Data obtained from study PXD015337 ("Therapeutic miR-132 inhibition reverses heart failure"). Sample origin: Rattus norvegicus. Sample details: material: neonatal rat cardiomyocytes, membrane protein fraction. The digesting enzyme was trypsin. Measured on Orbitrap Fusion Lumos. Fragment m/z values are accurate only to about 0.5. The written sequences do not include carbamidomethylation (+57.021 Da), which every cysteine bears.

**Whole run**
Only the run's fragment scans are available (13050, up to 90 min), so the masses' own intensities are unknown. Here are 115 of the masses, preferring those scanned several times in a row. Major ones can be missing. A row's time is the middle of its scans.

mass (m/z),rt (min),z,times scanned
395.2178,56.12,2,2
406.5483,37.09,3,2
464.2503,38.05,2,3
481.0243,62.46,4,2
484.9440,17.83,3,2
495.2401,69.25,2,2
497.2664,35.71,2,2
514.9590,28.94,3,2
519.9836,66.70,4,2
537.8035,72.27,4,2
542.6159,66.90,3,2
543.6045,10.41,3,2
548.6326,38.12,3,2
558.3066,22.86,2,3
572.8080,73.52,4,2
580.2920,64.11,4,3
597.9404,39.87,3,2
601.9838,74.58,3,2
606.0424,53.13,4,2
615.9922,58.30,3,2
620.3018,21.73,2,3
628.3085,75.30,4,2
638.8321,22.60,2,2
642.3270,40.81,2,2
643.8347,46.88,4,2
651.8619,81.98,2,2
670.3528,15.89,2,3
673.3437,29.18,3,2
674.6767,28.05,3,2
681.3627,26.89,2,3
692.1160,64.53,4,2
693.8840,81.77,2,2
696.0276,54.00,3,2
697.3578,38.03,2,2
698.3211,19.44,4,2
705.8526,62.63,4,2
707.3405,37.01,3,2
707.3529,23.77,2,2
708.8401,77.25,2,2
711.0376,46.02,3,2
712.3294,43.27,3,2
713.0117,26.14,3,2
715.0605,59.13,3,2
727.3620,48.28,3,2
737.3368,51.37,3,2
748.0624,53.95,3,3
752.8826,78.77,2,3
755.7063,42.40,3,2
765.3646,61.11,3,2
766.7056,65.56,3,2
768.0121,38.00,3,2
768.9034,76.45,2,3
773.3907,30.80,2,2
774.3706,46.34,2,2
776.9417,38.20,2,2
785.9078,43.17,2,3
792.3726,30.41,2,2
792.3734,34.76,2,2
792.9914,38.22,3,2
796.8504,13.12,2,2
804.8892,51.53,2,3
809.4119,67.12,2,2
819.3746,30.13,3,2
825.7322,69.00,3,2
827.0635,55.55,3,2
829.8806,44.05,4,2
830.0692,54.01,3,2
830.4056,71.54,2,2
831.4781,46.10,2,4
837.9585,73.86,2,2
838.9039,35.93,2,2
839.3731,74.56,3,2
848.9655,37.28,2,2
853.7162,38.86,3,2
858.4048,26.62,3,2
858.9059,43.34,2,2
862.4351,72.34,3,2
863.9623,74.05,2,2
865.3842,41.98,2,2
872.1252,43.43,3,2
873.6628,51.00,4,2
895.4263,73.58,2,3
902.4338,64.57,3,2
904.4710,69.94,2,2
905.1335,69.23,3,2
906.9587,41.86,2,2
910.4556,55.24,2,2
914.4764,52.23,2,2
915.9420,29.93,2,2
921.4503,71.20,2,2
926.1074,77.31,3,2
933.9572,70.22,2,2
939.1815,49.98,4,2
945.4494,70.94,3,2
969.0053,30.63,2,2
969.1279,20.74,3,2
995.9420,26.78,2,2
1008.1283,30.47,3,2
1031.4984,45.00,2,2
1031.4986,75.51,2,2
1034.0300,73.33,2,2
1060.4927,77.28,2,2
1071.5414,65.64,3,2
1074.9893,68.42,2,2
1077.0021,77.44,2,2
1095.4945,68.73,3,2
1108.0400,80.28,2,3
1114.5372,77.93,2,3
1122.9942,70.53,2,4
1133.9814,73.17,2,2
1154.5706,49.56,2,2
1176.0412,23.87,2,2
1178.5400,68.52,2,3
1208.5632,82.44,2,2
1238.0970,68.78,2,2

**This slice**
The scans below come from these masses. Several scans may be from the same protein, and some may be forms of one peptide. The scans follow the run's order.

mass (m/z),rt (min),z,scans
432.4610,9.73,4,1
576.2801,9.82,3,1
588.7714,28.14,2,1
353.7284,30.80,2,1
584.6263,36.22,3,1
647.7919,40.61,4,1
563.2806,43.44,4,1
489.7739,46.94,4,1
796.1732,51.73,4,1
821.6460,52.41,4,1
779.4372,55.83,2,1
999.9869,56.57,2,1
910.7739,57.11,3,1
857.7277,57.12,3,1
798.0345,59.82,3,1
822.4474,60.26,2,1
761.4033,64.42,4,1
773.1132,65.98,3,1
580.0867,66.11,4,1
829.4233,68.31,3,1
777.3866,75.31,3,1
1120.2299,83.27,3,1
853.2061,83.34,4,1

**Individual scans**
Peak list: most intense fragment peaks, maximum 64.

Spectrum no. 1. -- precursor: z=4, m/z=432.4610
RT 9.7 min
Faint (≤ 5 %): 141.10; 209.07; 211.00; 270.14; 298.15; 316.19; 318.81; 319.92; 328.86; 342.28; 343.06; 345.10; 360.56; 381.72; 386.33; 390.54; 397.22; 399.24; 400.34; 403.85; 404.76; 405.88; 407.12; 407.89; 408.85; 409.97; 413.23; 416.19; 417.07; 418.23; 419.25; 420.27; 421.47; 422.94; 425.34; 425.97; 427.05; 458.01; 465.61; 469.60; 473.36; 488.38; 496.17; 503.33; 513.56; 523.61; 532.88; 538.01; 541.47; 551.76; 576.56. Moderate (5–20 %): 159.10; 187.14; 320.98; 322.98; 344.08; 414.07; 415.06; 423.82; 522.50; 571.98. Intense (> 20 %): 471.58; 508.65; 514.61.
Potential peptides:
* DAEDGPVEDSKPKPSR (prob. 99%)
Fragment assignments: 159.10 = a2, 187.14 = b2, 298.15 = b3-H2O, 316.19 = b3, 414.07 = y11^3 or b4-NH3, 471.58 = y13^3, 508.65 = b10^2, 514.61 = y14^3, 522.50 = y9^2

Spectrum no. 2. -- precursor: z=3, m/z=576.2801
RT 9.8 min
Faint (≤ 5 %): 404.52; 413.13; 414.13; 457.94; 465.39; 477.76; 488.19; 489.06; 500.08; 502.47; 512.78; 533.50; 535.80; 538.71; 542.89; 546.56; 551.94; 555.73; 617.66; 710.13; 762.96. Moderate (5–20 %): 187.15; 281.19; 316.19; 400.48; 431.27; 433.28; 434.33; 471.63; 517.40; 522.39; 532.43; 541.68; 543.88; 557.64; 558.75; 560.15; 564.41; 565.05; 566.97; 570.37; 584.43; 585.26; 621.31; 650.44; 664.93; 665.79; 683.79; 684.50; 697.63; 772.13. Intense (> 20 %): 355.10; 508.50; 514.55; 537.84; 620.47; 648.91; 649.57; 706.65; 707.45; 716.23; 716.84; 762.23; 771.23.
Same neutral mass as scan 1, at another charge and at about the same time. Shared peaks include that scan's b2, b3, b10^2, y9^2, y13^3 and y14^3.
Potential peptides:
* DAEDGPVEDSKPKPSR (prob. 99%)
Fragment assignments: 187.15 = b2, 316.19 = b3, 413.13 = b4-H2O, 431.27 = b4, 457.94 = y8^2, 471.63 = y13^3, 488.19 = b5, 508.50 = b10^2, 514.55 = y14^3, 522.39 = y9^2, 570.37 = parent-H2O^3, 584.43 = y5, 585.26 = b6, 620.47 = y11^2, 648.91 = y12^2, 697.63 = y13-H2O^2, 706.65 = y13^2, 771.23 = y14^2

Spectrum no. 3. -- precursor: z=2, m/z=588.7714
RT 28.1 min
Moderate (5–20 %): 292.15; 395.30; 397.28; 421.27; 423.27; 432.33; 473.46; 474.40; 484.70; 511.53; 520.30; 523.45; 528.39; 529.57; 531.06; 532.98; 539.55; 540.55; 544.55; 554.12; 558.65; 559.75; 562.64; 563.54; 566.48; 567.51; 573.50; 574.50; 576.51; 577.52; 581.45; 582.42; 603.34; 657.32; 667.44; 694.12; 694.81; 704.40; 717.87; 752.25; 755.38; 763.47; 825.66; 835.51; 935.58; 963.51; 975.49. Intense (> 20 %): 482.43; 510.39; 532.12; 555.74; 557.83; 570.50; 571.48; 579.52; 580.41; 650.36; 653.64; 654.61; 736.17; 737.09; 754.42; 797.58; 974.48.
Potential peptides:
* TTGYSFVNCK (prob. 99%)
Fragment assignments: 395.30 = a4, 421.27 = y3, 423.27 = b4, 510.39 = b5, 511.53 = b5+i, 520.30 = y4, 579.52 = parent-H2O^2, 657.32 = b6, 667.44 = y5, 754.42 = y6, 755.38 = y6+i, 974.48 = y8, 975.49 = y8+i

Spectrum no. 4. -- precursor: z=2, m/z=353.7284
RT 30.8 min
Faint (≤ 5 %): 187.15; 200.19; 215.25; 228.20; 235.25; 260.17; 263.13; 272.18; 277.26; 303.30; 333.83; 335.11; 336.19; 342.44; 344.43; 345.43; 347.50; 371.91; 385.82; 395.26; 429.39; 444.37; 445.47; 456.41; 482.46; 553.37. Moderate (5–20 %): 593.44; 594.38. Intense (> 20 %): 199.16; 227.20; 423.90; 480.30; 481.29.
Potential peptides: no confident match

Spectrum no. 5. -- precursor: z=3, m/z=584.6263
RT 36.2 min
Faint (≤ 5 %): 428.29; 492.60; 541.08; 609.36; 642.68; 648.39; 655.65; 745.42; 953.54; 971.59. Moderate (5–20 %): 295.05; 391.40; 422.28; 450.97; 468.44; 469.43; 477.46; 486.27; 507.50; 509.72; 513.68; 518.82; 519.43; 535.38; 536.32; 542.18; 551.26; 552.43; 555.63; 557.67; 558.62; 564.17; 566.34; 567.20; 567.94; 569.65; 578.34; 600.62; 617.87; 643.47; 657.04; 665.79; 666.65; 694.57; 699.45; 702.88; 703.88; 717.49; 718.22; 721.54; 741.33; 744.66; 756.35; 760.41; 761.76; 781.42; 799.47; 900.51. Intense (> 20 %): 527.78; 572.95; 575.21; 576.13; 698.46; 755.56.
Potential peptides:
* LTHNDTVATTYLGMSK (prob. 99%)
Fragment assignments: 422.28 = y4, 450.97 = y8^2, 468.44 = b9-H2O^2, 477.46 = b9^2 or y9-H2O^2, 486.27 = y9^2, 518.82 = b10-H2O^2, 527.78 = b10^2, 535.38 = y5, 609.36 = b11^2, 657.04 = b12-H2O^2, 665.79 = b12^2, 694.57 = b13^2, 698.46 = y6, 699.45 = y6+i, 781.42 = b7, 799.47 = y7, 900.51 = y8, 953.54 = b9, 971.59 = y9

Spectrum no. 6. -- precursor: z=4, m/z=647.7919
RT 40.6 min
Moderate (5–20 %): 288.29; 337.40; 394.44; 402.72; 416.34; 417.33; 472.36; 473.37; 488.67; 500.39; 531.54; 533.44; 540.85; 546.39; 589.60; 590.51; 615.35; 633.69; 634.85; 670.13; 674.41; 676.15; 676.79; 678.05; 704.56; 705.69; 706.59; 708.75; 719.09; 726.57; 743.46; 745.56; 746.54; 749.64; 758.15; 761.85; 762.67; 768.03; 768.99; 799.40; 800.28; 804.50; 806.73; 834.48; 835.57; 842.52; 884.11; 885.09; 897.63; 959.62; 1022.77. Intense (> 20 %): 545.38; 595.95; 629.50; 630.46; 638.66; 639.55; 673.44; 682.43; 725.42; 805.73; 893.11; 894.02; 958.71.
Potential peptides:
* LMKDNKDTFGEMSDGDMQEQLR (prob. 99%)
Fragment assignments: 288.29 = y2, 337.40 = y5^2, 402.72 = y6^2, 416.34 = y3, 545.38 = y4, 546.39 = y4+i, 595.95 = b16^3, 673.44 = y5, 674.41 = y5+i, 682.43 = b18^3, 725.42 = b19^3, 749.64 = b13^2, 768.03 = b20^3, 804.50 = y6, 805.73 = b21^3, 835.57 = b15^2, 884.11 = b16-H2O^2, 893.11 = b16^2, 958.71 = b17^2, 1022.77 = b18^2

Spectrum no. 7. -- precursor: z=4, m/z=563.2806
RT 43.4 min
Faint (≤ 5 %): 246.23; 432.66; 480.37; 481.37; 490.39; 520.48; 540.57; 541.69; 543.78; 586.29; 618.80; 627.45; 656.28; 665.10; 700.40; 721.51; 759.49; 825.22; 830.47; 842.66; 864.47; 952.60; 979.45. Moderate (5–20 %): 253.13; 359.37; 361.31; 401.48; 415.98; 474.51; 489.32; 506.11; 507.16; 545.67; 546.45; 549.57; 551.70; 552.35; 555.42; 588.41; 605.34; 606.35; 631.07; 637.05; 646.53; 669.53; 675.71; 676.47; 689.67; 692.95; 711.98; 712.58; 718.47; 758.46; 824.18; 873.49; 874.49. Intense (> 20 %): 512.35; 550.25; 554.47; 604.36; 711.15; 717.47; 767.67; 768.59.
Potential peptides:
* GKRAEDGSVIDYELIDQDAR (prob. 99%)
Fragment assignments: 246.23 = y2, 359.37 = y6^2, 361.31 = y3, 401.48 = b8^2, 415.98 = y7^2, 474.51 = b13^3, 489.32 = y4, 490.39 = y4+i, 512.35 = b14^3, 586.29 = y5-H2O, 604.36 = y5, 605.34 = y5+i, 646.53 = b12^2, 700.40 = y6-NH3, 711.15 = b13^2, 717.47 = y6, 718.47 = y6+i, 767.67 = b14^2, 824.18 = b15^2, 830.47 = y7

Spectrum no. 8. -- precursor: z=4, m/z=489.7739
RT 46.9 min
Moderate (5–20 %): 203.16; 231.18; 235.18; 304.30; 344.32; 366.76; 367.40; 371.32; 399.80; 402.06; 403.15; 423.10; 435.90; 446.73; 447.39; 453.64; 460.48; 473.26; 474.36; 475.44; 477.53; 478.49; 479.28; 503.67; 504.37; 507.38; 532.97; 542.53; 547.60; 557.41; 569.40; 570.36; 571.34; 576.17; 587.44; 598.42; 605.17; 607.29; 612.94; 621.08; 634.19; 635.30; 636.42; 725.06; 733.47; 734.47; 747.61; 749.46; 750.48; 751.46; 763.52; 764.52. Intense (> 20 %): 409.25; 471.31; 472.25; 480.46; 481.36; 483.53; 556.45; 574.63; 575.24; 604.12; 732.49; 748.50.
Potential peptides:
* FSARPSSIQHIPFVIEK (prob. 98%)
Fragment assignments: 235.18 = b2, 409.25 = b11^3, 635.30 = y5, 636.42 = y5+i, 732.49 = y6

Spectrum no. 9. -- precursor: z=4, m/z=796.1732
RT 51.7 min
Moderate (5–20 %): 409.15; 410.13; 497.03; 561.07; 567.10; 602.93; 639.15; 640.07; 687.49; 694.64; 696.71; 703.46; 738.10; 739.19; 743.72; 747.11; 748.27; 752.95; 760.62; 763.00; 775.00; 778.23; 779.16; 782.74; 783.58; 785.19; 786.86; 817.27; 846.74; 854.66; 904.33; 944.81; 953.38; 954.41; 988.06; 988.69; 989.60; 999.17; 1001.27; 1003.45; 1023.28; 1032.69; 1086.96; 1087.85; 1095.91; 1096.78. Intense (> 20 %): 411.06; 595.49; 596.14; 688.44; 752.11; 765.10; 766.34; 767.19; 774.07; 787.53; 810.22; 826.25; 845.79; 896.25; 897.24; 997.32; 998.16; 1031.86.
Potential peptides:
* AHSSPASLQLGAGTLTASGVVSGPAATPAAQHLR (prob. 90%)
Fragment assignments: 497.03 = b10^2, 561.07 = b12^2, 595.49 = y12^2, 688.44 = y14^2 or y22^3, 738.10 = y15^2 or b16-H2O^2, 747.11 = b16^2, 766.34 = y16^2, 782.74 = b17^2, 810.22 = y17^2, 826.25 = b18^2, 845.79 = y18^2, 854.66 = b19^2, 896.25 = y19^2, 904.33 = b20^2, 953.38 = b21^2, 988.06 = b22-H2O^2, 997.32 = b22^2, 1031.86 = y22^2 or y33-H2O^3, 1095.91 = y24^2

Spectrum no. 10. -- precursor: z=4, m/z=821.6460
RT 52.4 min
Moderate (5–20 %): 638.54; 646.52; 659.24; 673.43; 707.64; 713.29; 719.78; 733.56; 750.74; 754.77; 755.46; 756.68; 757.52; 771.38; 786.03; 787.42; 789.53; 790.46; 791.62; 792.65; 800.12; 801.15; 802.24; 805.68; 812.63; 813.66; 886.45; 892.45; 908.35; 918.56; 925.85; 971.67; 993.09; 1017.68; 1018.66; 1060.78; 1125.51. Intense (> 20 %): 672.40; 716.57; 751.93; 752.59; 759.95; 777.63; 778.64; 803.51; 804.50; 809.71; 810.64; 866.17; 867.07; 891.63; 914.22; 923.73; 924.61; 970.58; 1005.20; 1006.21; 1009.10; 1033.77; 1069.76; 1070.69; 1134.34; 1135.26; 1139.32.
Potential peptides:
* MKVWTSGQVEEYDLDADDINSRVEMKPK (prob. 99%)
Fragment assignments: 638.54 = b11^2, 716.57 = y12^2, 777.63 = b13^2, 809.71 = y14^2, 866.17 = y15^2, 891.63 = b15^2, 923.73 = y16^2, 1005.20 = y17^2, 1069.76 = y18^2, 1134.34 = y19^2

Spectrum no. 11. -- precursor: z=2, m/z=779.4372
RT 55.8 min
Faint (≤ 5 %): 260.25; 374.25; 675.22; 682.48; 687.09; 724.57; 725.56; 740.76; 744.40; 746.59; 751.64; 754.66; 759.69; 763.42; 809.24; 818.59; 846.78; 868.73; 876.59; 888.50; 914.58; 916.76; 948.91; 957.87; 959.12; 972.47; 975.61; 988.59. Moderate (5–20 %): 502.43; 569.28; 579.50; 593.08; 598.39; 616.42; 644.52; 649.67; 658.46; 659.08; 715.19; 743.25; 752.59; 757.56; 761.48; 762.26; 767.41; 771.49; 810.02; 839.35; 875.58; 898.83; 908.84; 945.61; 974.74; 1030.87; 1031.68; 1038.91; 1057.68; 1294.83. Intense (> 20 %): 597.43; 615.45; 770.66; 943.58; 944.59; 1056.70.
Potential peptides:
* ELMKLPSDVVTAVR (prob. 99%)
Fragment assignments: 374.25 = b3, 502.43 = b4, 593.08 = y11^2, 597.43 = b5-H2O, 615.45 = b5, 616.42 = b5+i, 644.52 = y6, 658.46 = y12^2, 770.66 = parent-H2O^2, 914.58 = b8, 943.58 = y9, 944.59 = y9+i, 1056.70 = y10, 1057.68 = y10+i

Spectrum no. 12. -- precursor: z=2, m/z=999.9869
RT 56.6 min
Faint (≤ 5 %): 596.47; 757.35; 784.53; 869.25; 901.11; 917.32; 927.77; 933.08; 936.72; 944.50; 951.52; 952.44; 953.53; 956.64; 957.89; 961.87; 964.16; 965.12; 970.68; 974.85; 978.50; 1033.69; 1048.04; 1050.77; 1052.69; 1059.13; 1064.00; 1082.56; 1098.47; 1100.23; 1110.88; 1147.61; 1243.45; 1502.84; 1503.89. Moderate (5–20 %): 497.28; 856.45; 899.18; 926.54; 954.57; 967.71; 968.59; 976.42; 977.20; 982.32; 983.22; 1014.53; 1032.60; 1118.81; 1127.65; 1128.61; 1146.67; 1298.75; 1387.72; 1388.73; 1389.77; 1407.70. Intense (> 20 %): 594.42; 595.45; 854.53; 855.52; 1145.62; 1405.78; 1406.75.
Potential peptides:
* ILDETEDTDLPYPPPQR (prob. 90%)
Fragment assignments: 497.28 = y4, 594.42 = y5, 595.45 = y5+i, 757.35 = y6, 854.53 = y7, 855.52 = y7+i, 967.71 = y8, 968.59 = y8+i, 1014.53 = b9-H2O, 1032.60 = b9, 1033.69 = b9+i, 1082.56 = y9, 1127.65 = b10-H2O, 1145.62 = b10, 1146.67 = b10+i, 1298.75 = y11, 1387.72 = b12-H2O, 1388.73 = b12-H2O+i, 1405.78 = b12, 1406.75 = b12+i, 1502.84 = b13, 1503.89 = b13+i

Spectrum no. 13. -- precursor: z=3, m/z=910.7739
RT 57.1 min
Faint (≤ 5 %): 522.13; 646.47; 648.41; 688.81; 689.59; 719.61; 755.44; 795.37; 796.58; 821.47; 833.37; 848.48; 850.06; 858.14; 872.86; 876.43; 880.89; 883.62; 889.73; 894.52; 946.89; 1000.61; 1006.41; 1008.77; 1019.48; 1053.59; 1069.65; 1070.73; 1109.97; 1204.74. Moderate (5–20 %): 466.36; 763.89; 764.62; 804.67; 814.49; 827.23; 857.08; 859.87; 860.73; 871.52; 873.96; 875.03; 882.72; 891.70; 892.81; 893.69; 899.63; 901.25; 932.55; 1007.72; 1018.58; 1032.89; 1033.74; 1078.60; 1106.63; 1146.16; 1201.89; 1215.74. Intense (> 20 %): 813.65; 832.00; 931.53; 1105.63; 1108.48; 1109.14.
Potential peptides:
* SQLPSLEQDGGTQNAVSSPGMTQELR (prob. 90%)
Fragment assignments: 646.47 = y5, 755.44 = b7, 763.89 = b15^2, 804.67 = b16-H2O^2, 813.65 = b16^2, 857.08 = b17^2, 891.70 = b18-H2O^2, 931.53 = y8, 932.55 = y8+i, 1018.58 = y9, 1019.48 = y9+i, 1105.63 = y10, 1106.63 = y10+i, 1109.14 = y21^2, 1201.89 = y23^2, 1204.74 = y11

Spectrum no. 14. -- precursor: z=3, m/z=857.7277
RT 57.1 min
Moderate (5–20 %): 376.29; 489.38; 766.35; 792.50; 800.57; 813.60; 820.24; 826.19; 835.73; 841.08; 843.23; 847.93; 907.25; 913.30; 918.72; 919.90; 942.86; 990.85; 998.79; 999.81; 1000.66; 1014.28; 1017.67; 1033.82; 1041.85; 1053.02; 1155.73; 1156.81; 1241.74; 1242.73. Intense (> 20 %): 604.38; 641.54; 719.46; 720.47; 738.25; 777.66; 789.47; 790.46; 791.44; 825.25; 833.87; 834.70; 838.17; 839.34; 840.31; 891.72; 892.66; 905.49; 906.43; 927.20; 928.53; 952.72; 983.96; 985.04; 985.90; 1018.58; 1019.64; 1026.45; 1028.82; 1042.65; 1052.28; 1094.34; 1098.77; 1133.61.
Potential peptides:
* MKVWTSGQVEEYDLDADDINSR (prob. 99%)
Fragment assignments: 376.29 = y3, 489.38 = y4, 604.38 = y5, 719.46 = y6, 720.47 = y6+i, 777.66 = b13^2, 790.46 = y7 or b7, 891.72 = y15^2 or b15^2, 905.49 = y8, 906.43 = y8+i, 919.90 = y16^2, 927.20 = b16^2, 1014.28 = y18^2, 1017.67 = b9, 1018.58 = y9, 1019.64 = y9+i, 1098.77 = b19^2, 1133.61 = y10, 1155.73 = b20^2, 1156.81 = y20^2

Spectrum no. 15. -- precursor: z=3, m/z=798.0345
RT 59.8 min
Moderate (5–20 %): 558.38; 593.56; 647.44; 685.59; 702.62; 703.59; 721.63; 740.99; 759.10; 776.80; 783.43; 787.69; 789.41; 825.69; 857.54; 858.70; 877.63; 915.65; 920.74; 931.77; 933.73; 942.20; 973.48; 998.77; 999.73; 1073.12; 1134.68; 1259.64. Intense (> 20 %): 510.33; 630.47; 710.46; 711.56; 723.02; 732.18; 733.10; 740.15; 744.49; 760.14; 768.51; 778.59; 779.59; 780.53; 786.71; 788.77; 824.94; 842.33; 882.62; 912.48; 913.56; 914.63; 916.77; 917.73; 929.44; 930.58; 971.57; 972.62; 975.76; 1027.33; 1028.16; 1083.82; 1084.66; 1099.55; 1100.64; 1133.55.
Potential peptides:
* SKNIDADGQGFCQGGFSIDFTK (prob. 99%)
Fragment assignments: 510.33 = y4, 558.38 = b5, 630.47 = y11^2, 647.44 = b12^2, 710.46 = y6, 711.56 = b13^2, 740.15 = b14^2, 744.49 = b7, 768.51 = b15^2, 783.43 = b8-H2O, 824.94 = y15^2, 842.33 = b16^2, 857.54 = y7, 882.62 = y16^2, 912.48 = b9-NH3, 914.63 = y8, 915.65 = y8+i, 929.44 = b9, 930.58 = b9+i, 942.20 = b18^2, 971.57 = y9, 972.62 = y9+i, 975.76 = y18^2, 999.73 = b19^2, 1073.12 = b20^2, 1099.55 = y10, 1133.55 = b11, 1134.68 = b11+i, 1259.64 = y11

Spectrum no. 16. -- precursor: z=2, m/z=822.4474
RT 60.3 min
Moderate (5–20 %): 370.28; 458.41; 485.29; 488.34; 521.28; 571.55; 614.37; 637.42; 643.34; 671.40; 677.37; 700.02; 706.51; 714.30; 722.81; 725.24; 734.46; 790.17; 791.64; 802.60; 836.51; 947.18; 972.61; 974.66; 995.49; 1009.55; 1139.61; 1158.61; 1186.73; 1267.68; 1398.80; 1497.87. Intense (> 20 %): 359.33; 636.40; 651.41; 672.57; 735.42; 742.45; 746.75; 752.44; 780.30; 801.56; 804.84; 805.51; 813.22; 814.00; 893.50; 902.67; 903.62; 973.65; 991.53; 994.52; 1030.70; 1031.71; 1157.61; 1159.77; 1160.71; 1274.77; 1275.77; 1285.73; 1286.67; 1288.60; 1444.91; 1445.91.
Potential peptides:
* AQGLDEGATETLVLVK (prob. 99%)
Fragment assignments: 359.33 = y3, 370.28 = b4, 458.41 = y4, 485.29 = b5, 571.55 = y5, 614.37 = b6, 643.34 = a7, 671.40 = b7, 672.57 = y6, 742.45 = b8, 801.56 = y7, 902.67 = y8, 903.62 = y8+i, 972.61 = b10, 973.65 = y9, 974.66 = y9+i, 1030.70 = y10, 1031.71 = y10+i, 1159.77 = y11, 1160.71 = y11+i, 1186.73 = b12, 1267.68 = b13-H2O, 1274.77 = y12, 1275.77 = y12+i, 1285.73 = b13, 1286.67 = b13+i, 1398.80 = b14, 1444.91 = y14, 1445.91 = y14+i, 1497.87 = b15

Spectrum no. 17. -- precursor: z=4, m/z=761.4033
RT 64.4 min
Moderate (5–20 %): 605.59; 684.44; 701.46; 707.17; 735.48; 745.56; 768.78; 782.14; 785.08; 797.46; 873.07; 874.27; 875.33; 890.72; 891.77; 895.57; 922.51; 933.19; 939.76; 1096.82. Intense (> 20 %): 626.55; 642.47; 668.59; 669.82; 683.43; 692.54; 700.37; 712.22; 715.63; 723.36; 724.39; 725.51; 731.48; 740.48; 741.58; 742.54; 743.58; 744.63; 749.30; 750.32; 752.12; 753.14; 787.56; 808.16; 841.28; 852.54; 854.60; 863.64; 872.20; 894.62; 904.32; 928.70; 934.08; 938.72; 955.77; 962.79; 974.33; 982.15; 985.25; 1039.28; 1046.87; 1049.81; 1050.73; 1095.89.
Potential peptides:
* TALAMGADRGIHVEVPGAEAENLGPLQVAR (prob. 90%)
Fragment assignments: 683.43 = y6, 684.44 = y6+i, 731.48 = b8, 740.48 = y7, 741.58 = y7+i, 874.27 = b18^2, 938.72 = b19^2, 974.33 = b20^2, 1095.89 = b22^2

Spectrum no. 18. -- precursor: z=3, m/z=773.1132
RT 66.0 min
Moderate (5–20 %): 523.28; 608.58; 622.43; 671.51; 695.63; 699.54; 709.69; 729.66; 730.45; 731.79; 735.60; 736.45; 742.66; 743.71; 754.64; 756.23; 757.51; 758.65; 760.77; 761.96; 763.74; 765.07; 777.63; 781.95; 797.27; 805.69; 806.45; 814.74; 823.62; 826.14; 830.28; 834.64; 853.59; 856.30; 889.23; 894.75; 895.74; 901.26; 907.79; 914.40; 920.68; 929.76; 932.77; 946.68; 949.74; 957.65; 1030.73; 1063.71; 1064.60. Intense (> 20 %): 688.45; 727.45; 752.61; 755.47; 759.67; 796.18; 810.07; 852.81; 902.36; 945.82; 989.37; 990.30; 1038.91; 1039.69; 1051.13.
Potential peptides:
* LQVSSVLSQPLAQAAVKLEHAK (prob. 90%)
Fragment assignments: 688.45 = y13^2, 727.45 = b7, 752.61 = y14^2, 796.18 = y15^2, 852.81 = y16^2, 945.82 = y18^2, 989.37 = y19^2, 1038.91 = y20^2

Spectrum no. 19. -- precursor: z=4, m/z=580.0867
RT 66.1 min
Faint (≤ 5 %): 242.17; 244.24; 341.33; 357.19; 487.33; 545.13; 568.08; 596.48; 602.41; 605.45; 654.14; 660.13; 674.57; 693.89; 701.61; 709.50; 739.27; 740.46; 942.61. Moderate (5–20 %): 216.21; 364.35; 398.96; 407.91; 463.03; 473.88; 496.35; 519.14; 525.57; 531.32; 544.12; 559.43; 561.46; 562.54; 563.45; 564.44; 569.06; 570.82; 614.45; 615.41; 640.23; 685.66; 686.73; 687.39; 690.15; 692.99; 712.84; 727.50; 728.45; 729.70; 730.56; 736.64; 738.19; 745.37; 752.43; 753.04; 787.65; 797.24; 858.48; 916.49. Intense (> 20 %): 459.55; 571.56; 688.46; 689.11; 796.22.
The same neutral mass as scan 18, at another charge and at about the same time. The peaks in common include scan 18's b7, y13^2, y14^2 and y15^2.
Potential peptides:
* LQVSSVLSQPLAQAAVKLEHAK (prob. 90%)
Fragment assignments: 242.17 = b2, 341.33 = b3, 364.35 = b7^2, 407.91 = b8^2, 459.55 = y13^3, 531.32 = y15^3, 569.06 = y16^3, 614.45 = b6, 615.41 = b6+i, 688.46 = y13^2, 692.99 = y20^3, 709.50 = b7-H2O, 727.50 = b7, 728.45 = b7+i, 752.43 = y14^2, 796.22 = y15^2, 942.61 = b9

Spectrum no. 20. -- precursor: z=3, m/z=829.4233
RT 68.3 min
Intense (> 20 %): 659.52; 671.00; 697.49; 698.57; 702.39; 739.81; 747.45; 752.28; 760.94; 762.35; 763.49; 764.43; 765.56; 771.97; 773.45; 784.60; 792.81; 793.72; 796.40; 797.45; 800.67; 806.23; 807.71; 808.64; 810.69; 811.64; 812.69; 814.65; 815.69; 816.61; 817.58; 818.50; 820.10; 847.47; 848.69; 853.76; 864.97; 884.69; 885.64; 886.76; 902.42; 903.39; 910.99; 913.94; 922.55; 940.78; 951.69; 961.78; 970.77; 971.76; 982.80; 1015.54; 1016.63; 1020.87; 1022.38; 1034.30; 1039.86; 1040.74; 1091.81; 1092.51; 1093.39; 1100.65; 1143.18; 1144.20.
Potential peptides:
* RMEKDLNELQTLIEAHFENR (prob. 90%)
Fragment assignments: 702.39 = y5, 773.45 = y6 or b6, 800.67 = y13^2, 902.42 = y7, 903.39 = y7+i, 913.94 = y15^2, 961.78 = b16^2, 1015.54 = y8, 1016.63 = y8+i

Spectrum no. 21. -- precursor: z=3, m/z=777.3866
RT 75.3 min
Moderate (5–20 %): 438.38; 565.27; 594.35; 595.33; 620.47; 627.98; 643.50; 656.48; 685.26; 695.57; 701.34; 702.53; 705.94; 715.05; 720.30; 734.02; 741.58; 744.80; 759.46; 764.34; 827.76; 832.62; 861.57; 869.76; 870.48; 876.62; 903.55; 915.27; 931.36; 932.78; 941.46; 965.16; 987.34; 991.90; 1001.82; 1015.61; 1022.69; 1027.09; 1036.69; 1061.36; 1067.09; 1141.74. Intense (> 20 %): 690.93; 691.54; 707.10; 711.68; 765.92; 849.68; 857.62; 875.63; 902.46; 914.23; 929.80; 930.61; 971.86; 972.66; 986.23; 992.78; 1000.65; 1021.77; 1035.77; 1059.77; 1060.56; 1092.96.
Relative to scan 20, the neutral mass is about 156.11 Da lighter. Shared peaks include that scan's y7, y8 and y15^2.
Potential peptides:
* MEKDLNELQTLIEAHFENR (prob. 90%)
Fragment assignments: 565.27 = y4, 690.93 = y17^3, 715.05 = b12^2, 857.62 = y14^2, 902.46 = y7, 903.55 = y7+i, 914.23 = y15^2, 971.86 = y16^2, 1015.61 = y8, 1021.77 = b17^2, 1035.77 = y17^2

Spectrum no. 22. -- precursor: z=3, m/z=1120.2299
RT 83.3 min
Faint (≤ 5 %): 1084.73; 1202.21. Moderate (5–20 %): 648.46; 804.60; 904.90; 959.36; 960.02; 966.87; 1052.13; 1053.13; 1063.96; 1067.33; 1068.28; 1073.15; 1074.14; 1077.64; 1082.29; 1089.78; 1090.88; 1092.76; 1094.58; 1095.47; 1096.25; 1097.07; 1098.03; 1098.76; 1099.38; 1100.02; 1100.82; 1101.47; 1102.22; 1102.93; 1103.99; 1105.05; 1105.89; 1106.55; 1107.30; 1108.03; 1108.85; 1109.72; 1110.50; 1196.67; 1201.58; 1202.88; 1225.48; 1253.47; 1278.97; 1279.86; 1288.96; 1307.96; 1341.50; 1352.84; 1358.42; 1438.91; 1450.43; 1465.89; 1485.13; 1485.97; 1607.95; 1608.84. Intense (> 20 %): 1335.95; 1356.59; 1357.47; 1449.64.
Potential peptides:
* AVGYAWPGPFSLADSSPWVHITLGDGSTLQTK (prob. 60%)
Fragment assignments: 648.46 = b6, 966.87 = y27^3, 1307.96 = y25^2, 1356.59 = y26^2, 1449.64 = y27^2

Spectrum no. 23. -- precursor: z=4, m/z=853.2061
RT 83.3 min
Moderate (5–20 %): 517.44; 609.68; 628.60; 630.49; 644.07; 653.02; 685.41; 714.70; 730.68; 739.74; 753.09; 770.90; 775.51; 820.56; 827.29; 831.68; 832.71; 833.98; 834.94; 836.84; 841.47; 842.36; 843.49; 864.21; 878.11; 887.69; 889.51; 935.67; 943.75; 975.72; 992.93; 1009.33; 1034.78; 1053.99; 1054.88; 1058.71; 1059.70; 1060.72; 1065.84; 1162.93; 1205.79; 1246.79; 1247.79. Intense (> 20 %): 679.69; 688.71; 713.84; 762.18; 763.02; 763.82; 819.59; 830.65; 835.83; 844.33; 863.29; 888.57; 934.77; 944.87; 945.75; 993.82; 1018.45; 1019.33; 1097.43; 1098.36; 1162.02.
Potential peptides:
* ASLDRPFTSLESAFYSIVGLNSLGAQVPDVKK (prob. 90%)
Fragment assignments: 628.60 = y12^2, 653.02 = b12^2, 685.41 = y6, 763.02 = y15^2, 819.59 = y16^2, 843.49 = b15^2, 863.29 = y17^2, 888.57 = b8, 889.51 = b8+i, 943.75 = b17^2, 944.87 = y18^2, 992.93 = b18^2, 1018.45 = y19^2, 1097.43 = y21^2

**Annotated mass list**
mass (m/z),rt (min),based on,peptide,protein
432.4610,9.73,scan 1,DAEDGPVEDSKPKPSR,Tnnt2
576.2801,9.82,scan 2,DAEDGPVEDSKPKPSR,Tnnt2
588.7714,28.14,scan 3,TTGYSFVNCK,Tsfm
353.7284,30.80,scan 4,unlabelled,-
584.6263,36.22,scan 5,LTHNDTVATTYLGMSK,Dysf
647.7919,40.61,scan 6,LMKDNKDTFGEMSDGDMQEQLR,Mxra7
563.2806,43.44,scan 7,GKRAEDGSVIDYELIDQDAR,Anxa2
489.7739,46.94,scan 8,FSARPSSIQHIPFVIEK,Hacl1
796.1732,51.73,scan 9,AHSSPASLQLGAGTLTASGVVSGPAATPAAQHLR,Yap1
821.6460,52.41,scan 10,MKVWTSGQVEEYDLDADDINSRVEMKPK,Aqp1
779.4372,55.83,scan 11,ELMKLPSDVVTAVR,Oat
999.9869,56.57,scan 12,ILDETEDTDLPYPPPQR,Dysf
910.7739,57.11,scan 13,SQLPSLEQDGGTQNAVSSPGMTQELR,Yap1
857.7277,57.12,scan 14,MKVWTSGQVEEYDLDADDINSR,Aqp1
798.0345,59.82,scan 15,SKNIDADGQGFCQGGFSIDFTK,Itgav
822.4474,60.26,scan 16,AQGLDEGATETLVLVK,Ptk7
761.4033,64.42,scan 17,TALAMGADRGIHVEVPGAEAENLGPLQVAR,Etfb
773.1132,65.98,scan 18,LQVSSVLSQPLAQAAVKLEHAK,Rpn2
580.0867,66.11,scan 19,LQVSSVLSQPLAQAAVKLEHAK,Rpn2
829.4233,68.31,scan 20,RMEKDLNELQTLIEAHFENR,Tnnt2
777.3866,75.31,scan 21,MEKDLNELQTLIEAHFENR,Tnnt2
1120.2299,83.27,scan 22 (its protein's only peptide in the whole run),AVGYAWPGPFSLADSSPWVHITLGDGSTLQTK (uncertain),"Coq6, if the peptide is right (rests on one peptide)"
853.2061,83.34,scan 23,ASLDRPFTSLESAFYSIVGLNSLGAQVPDVKK,Rpn2

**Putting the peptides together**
- Scans 1, 2, 20 and 21: 3 peptides of Troponin T, cardiac muscle (Tnnt2, P50753). These scans cover residues 65-80 and 106-125 of its 299 residues.
- Scans 5 and 12: 2 peptides of Dysferlin (Dysf, A0A0G2K7B6). These scans cover residues 503-518 and 1331-1347 of its 2134 residues.
- Scans 9 and 13: 2 peptides of Transcriptional coactivator YAP1 (Yap1, Q2EJA0). These scans cover residues 110-143 and 316-341 of its 469 residues.
- Scans 10 and 14: 2 peptides of Aquaporin-1 (Aqp1, P29975). These scans cover residues 242-269 of its 269 residues.
- Scans 18, 19 and 23: 2 peptides of Dolichyl-diphosphooligosaccharide--protein glycosyltransferase subunit 2 (Rpn2, P25235). These scans cover residues 39-70 and 290-311 of its 631 residues.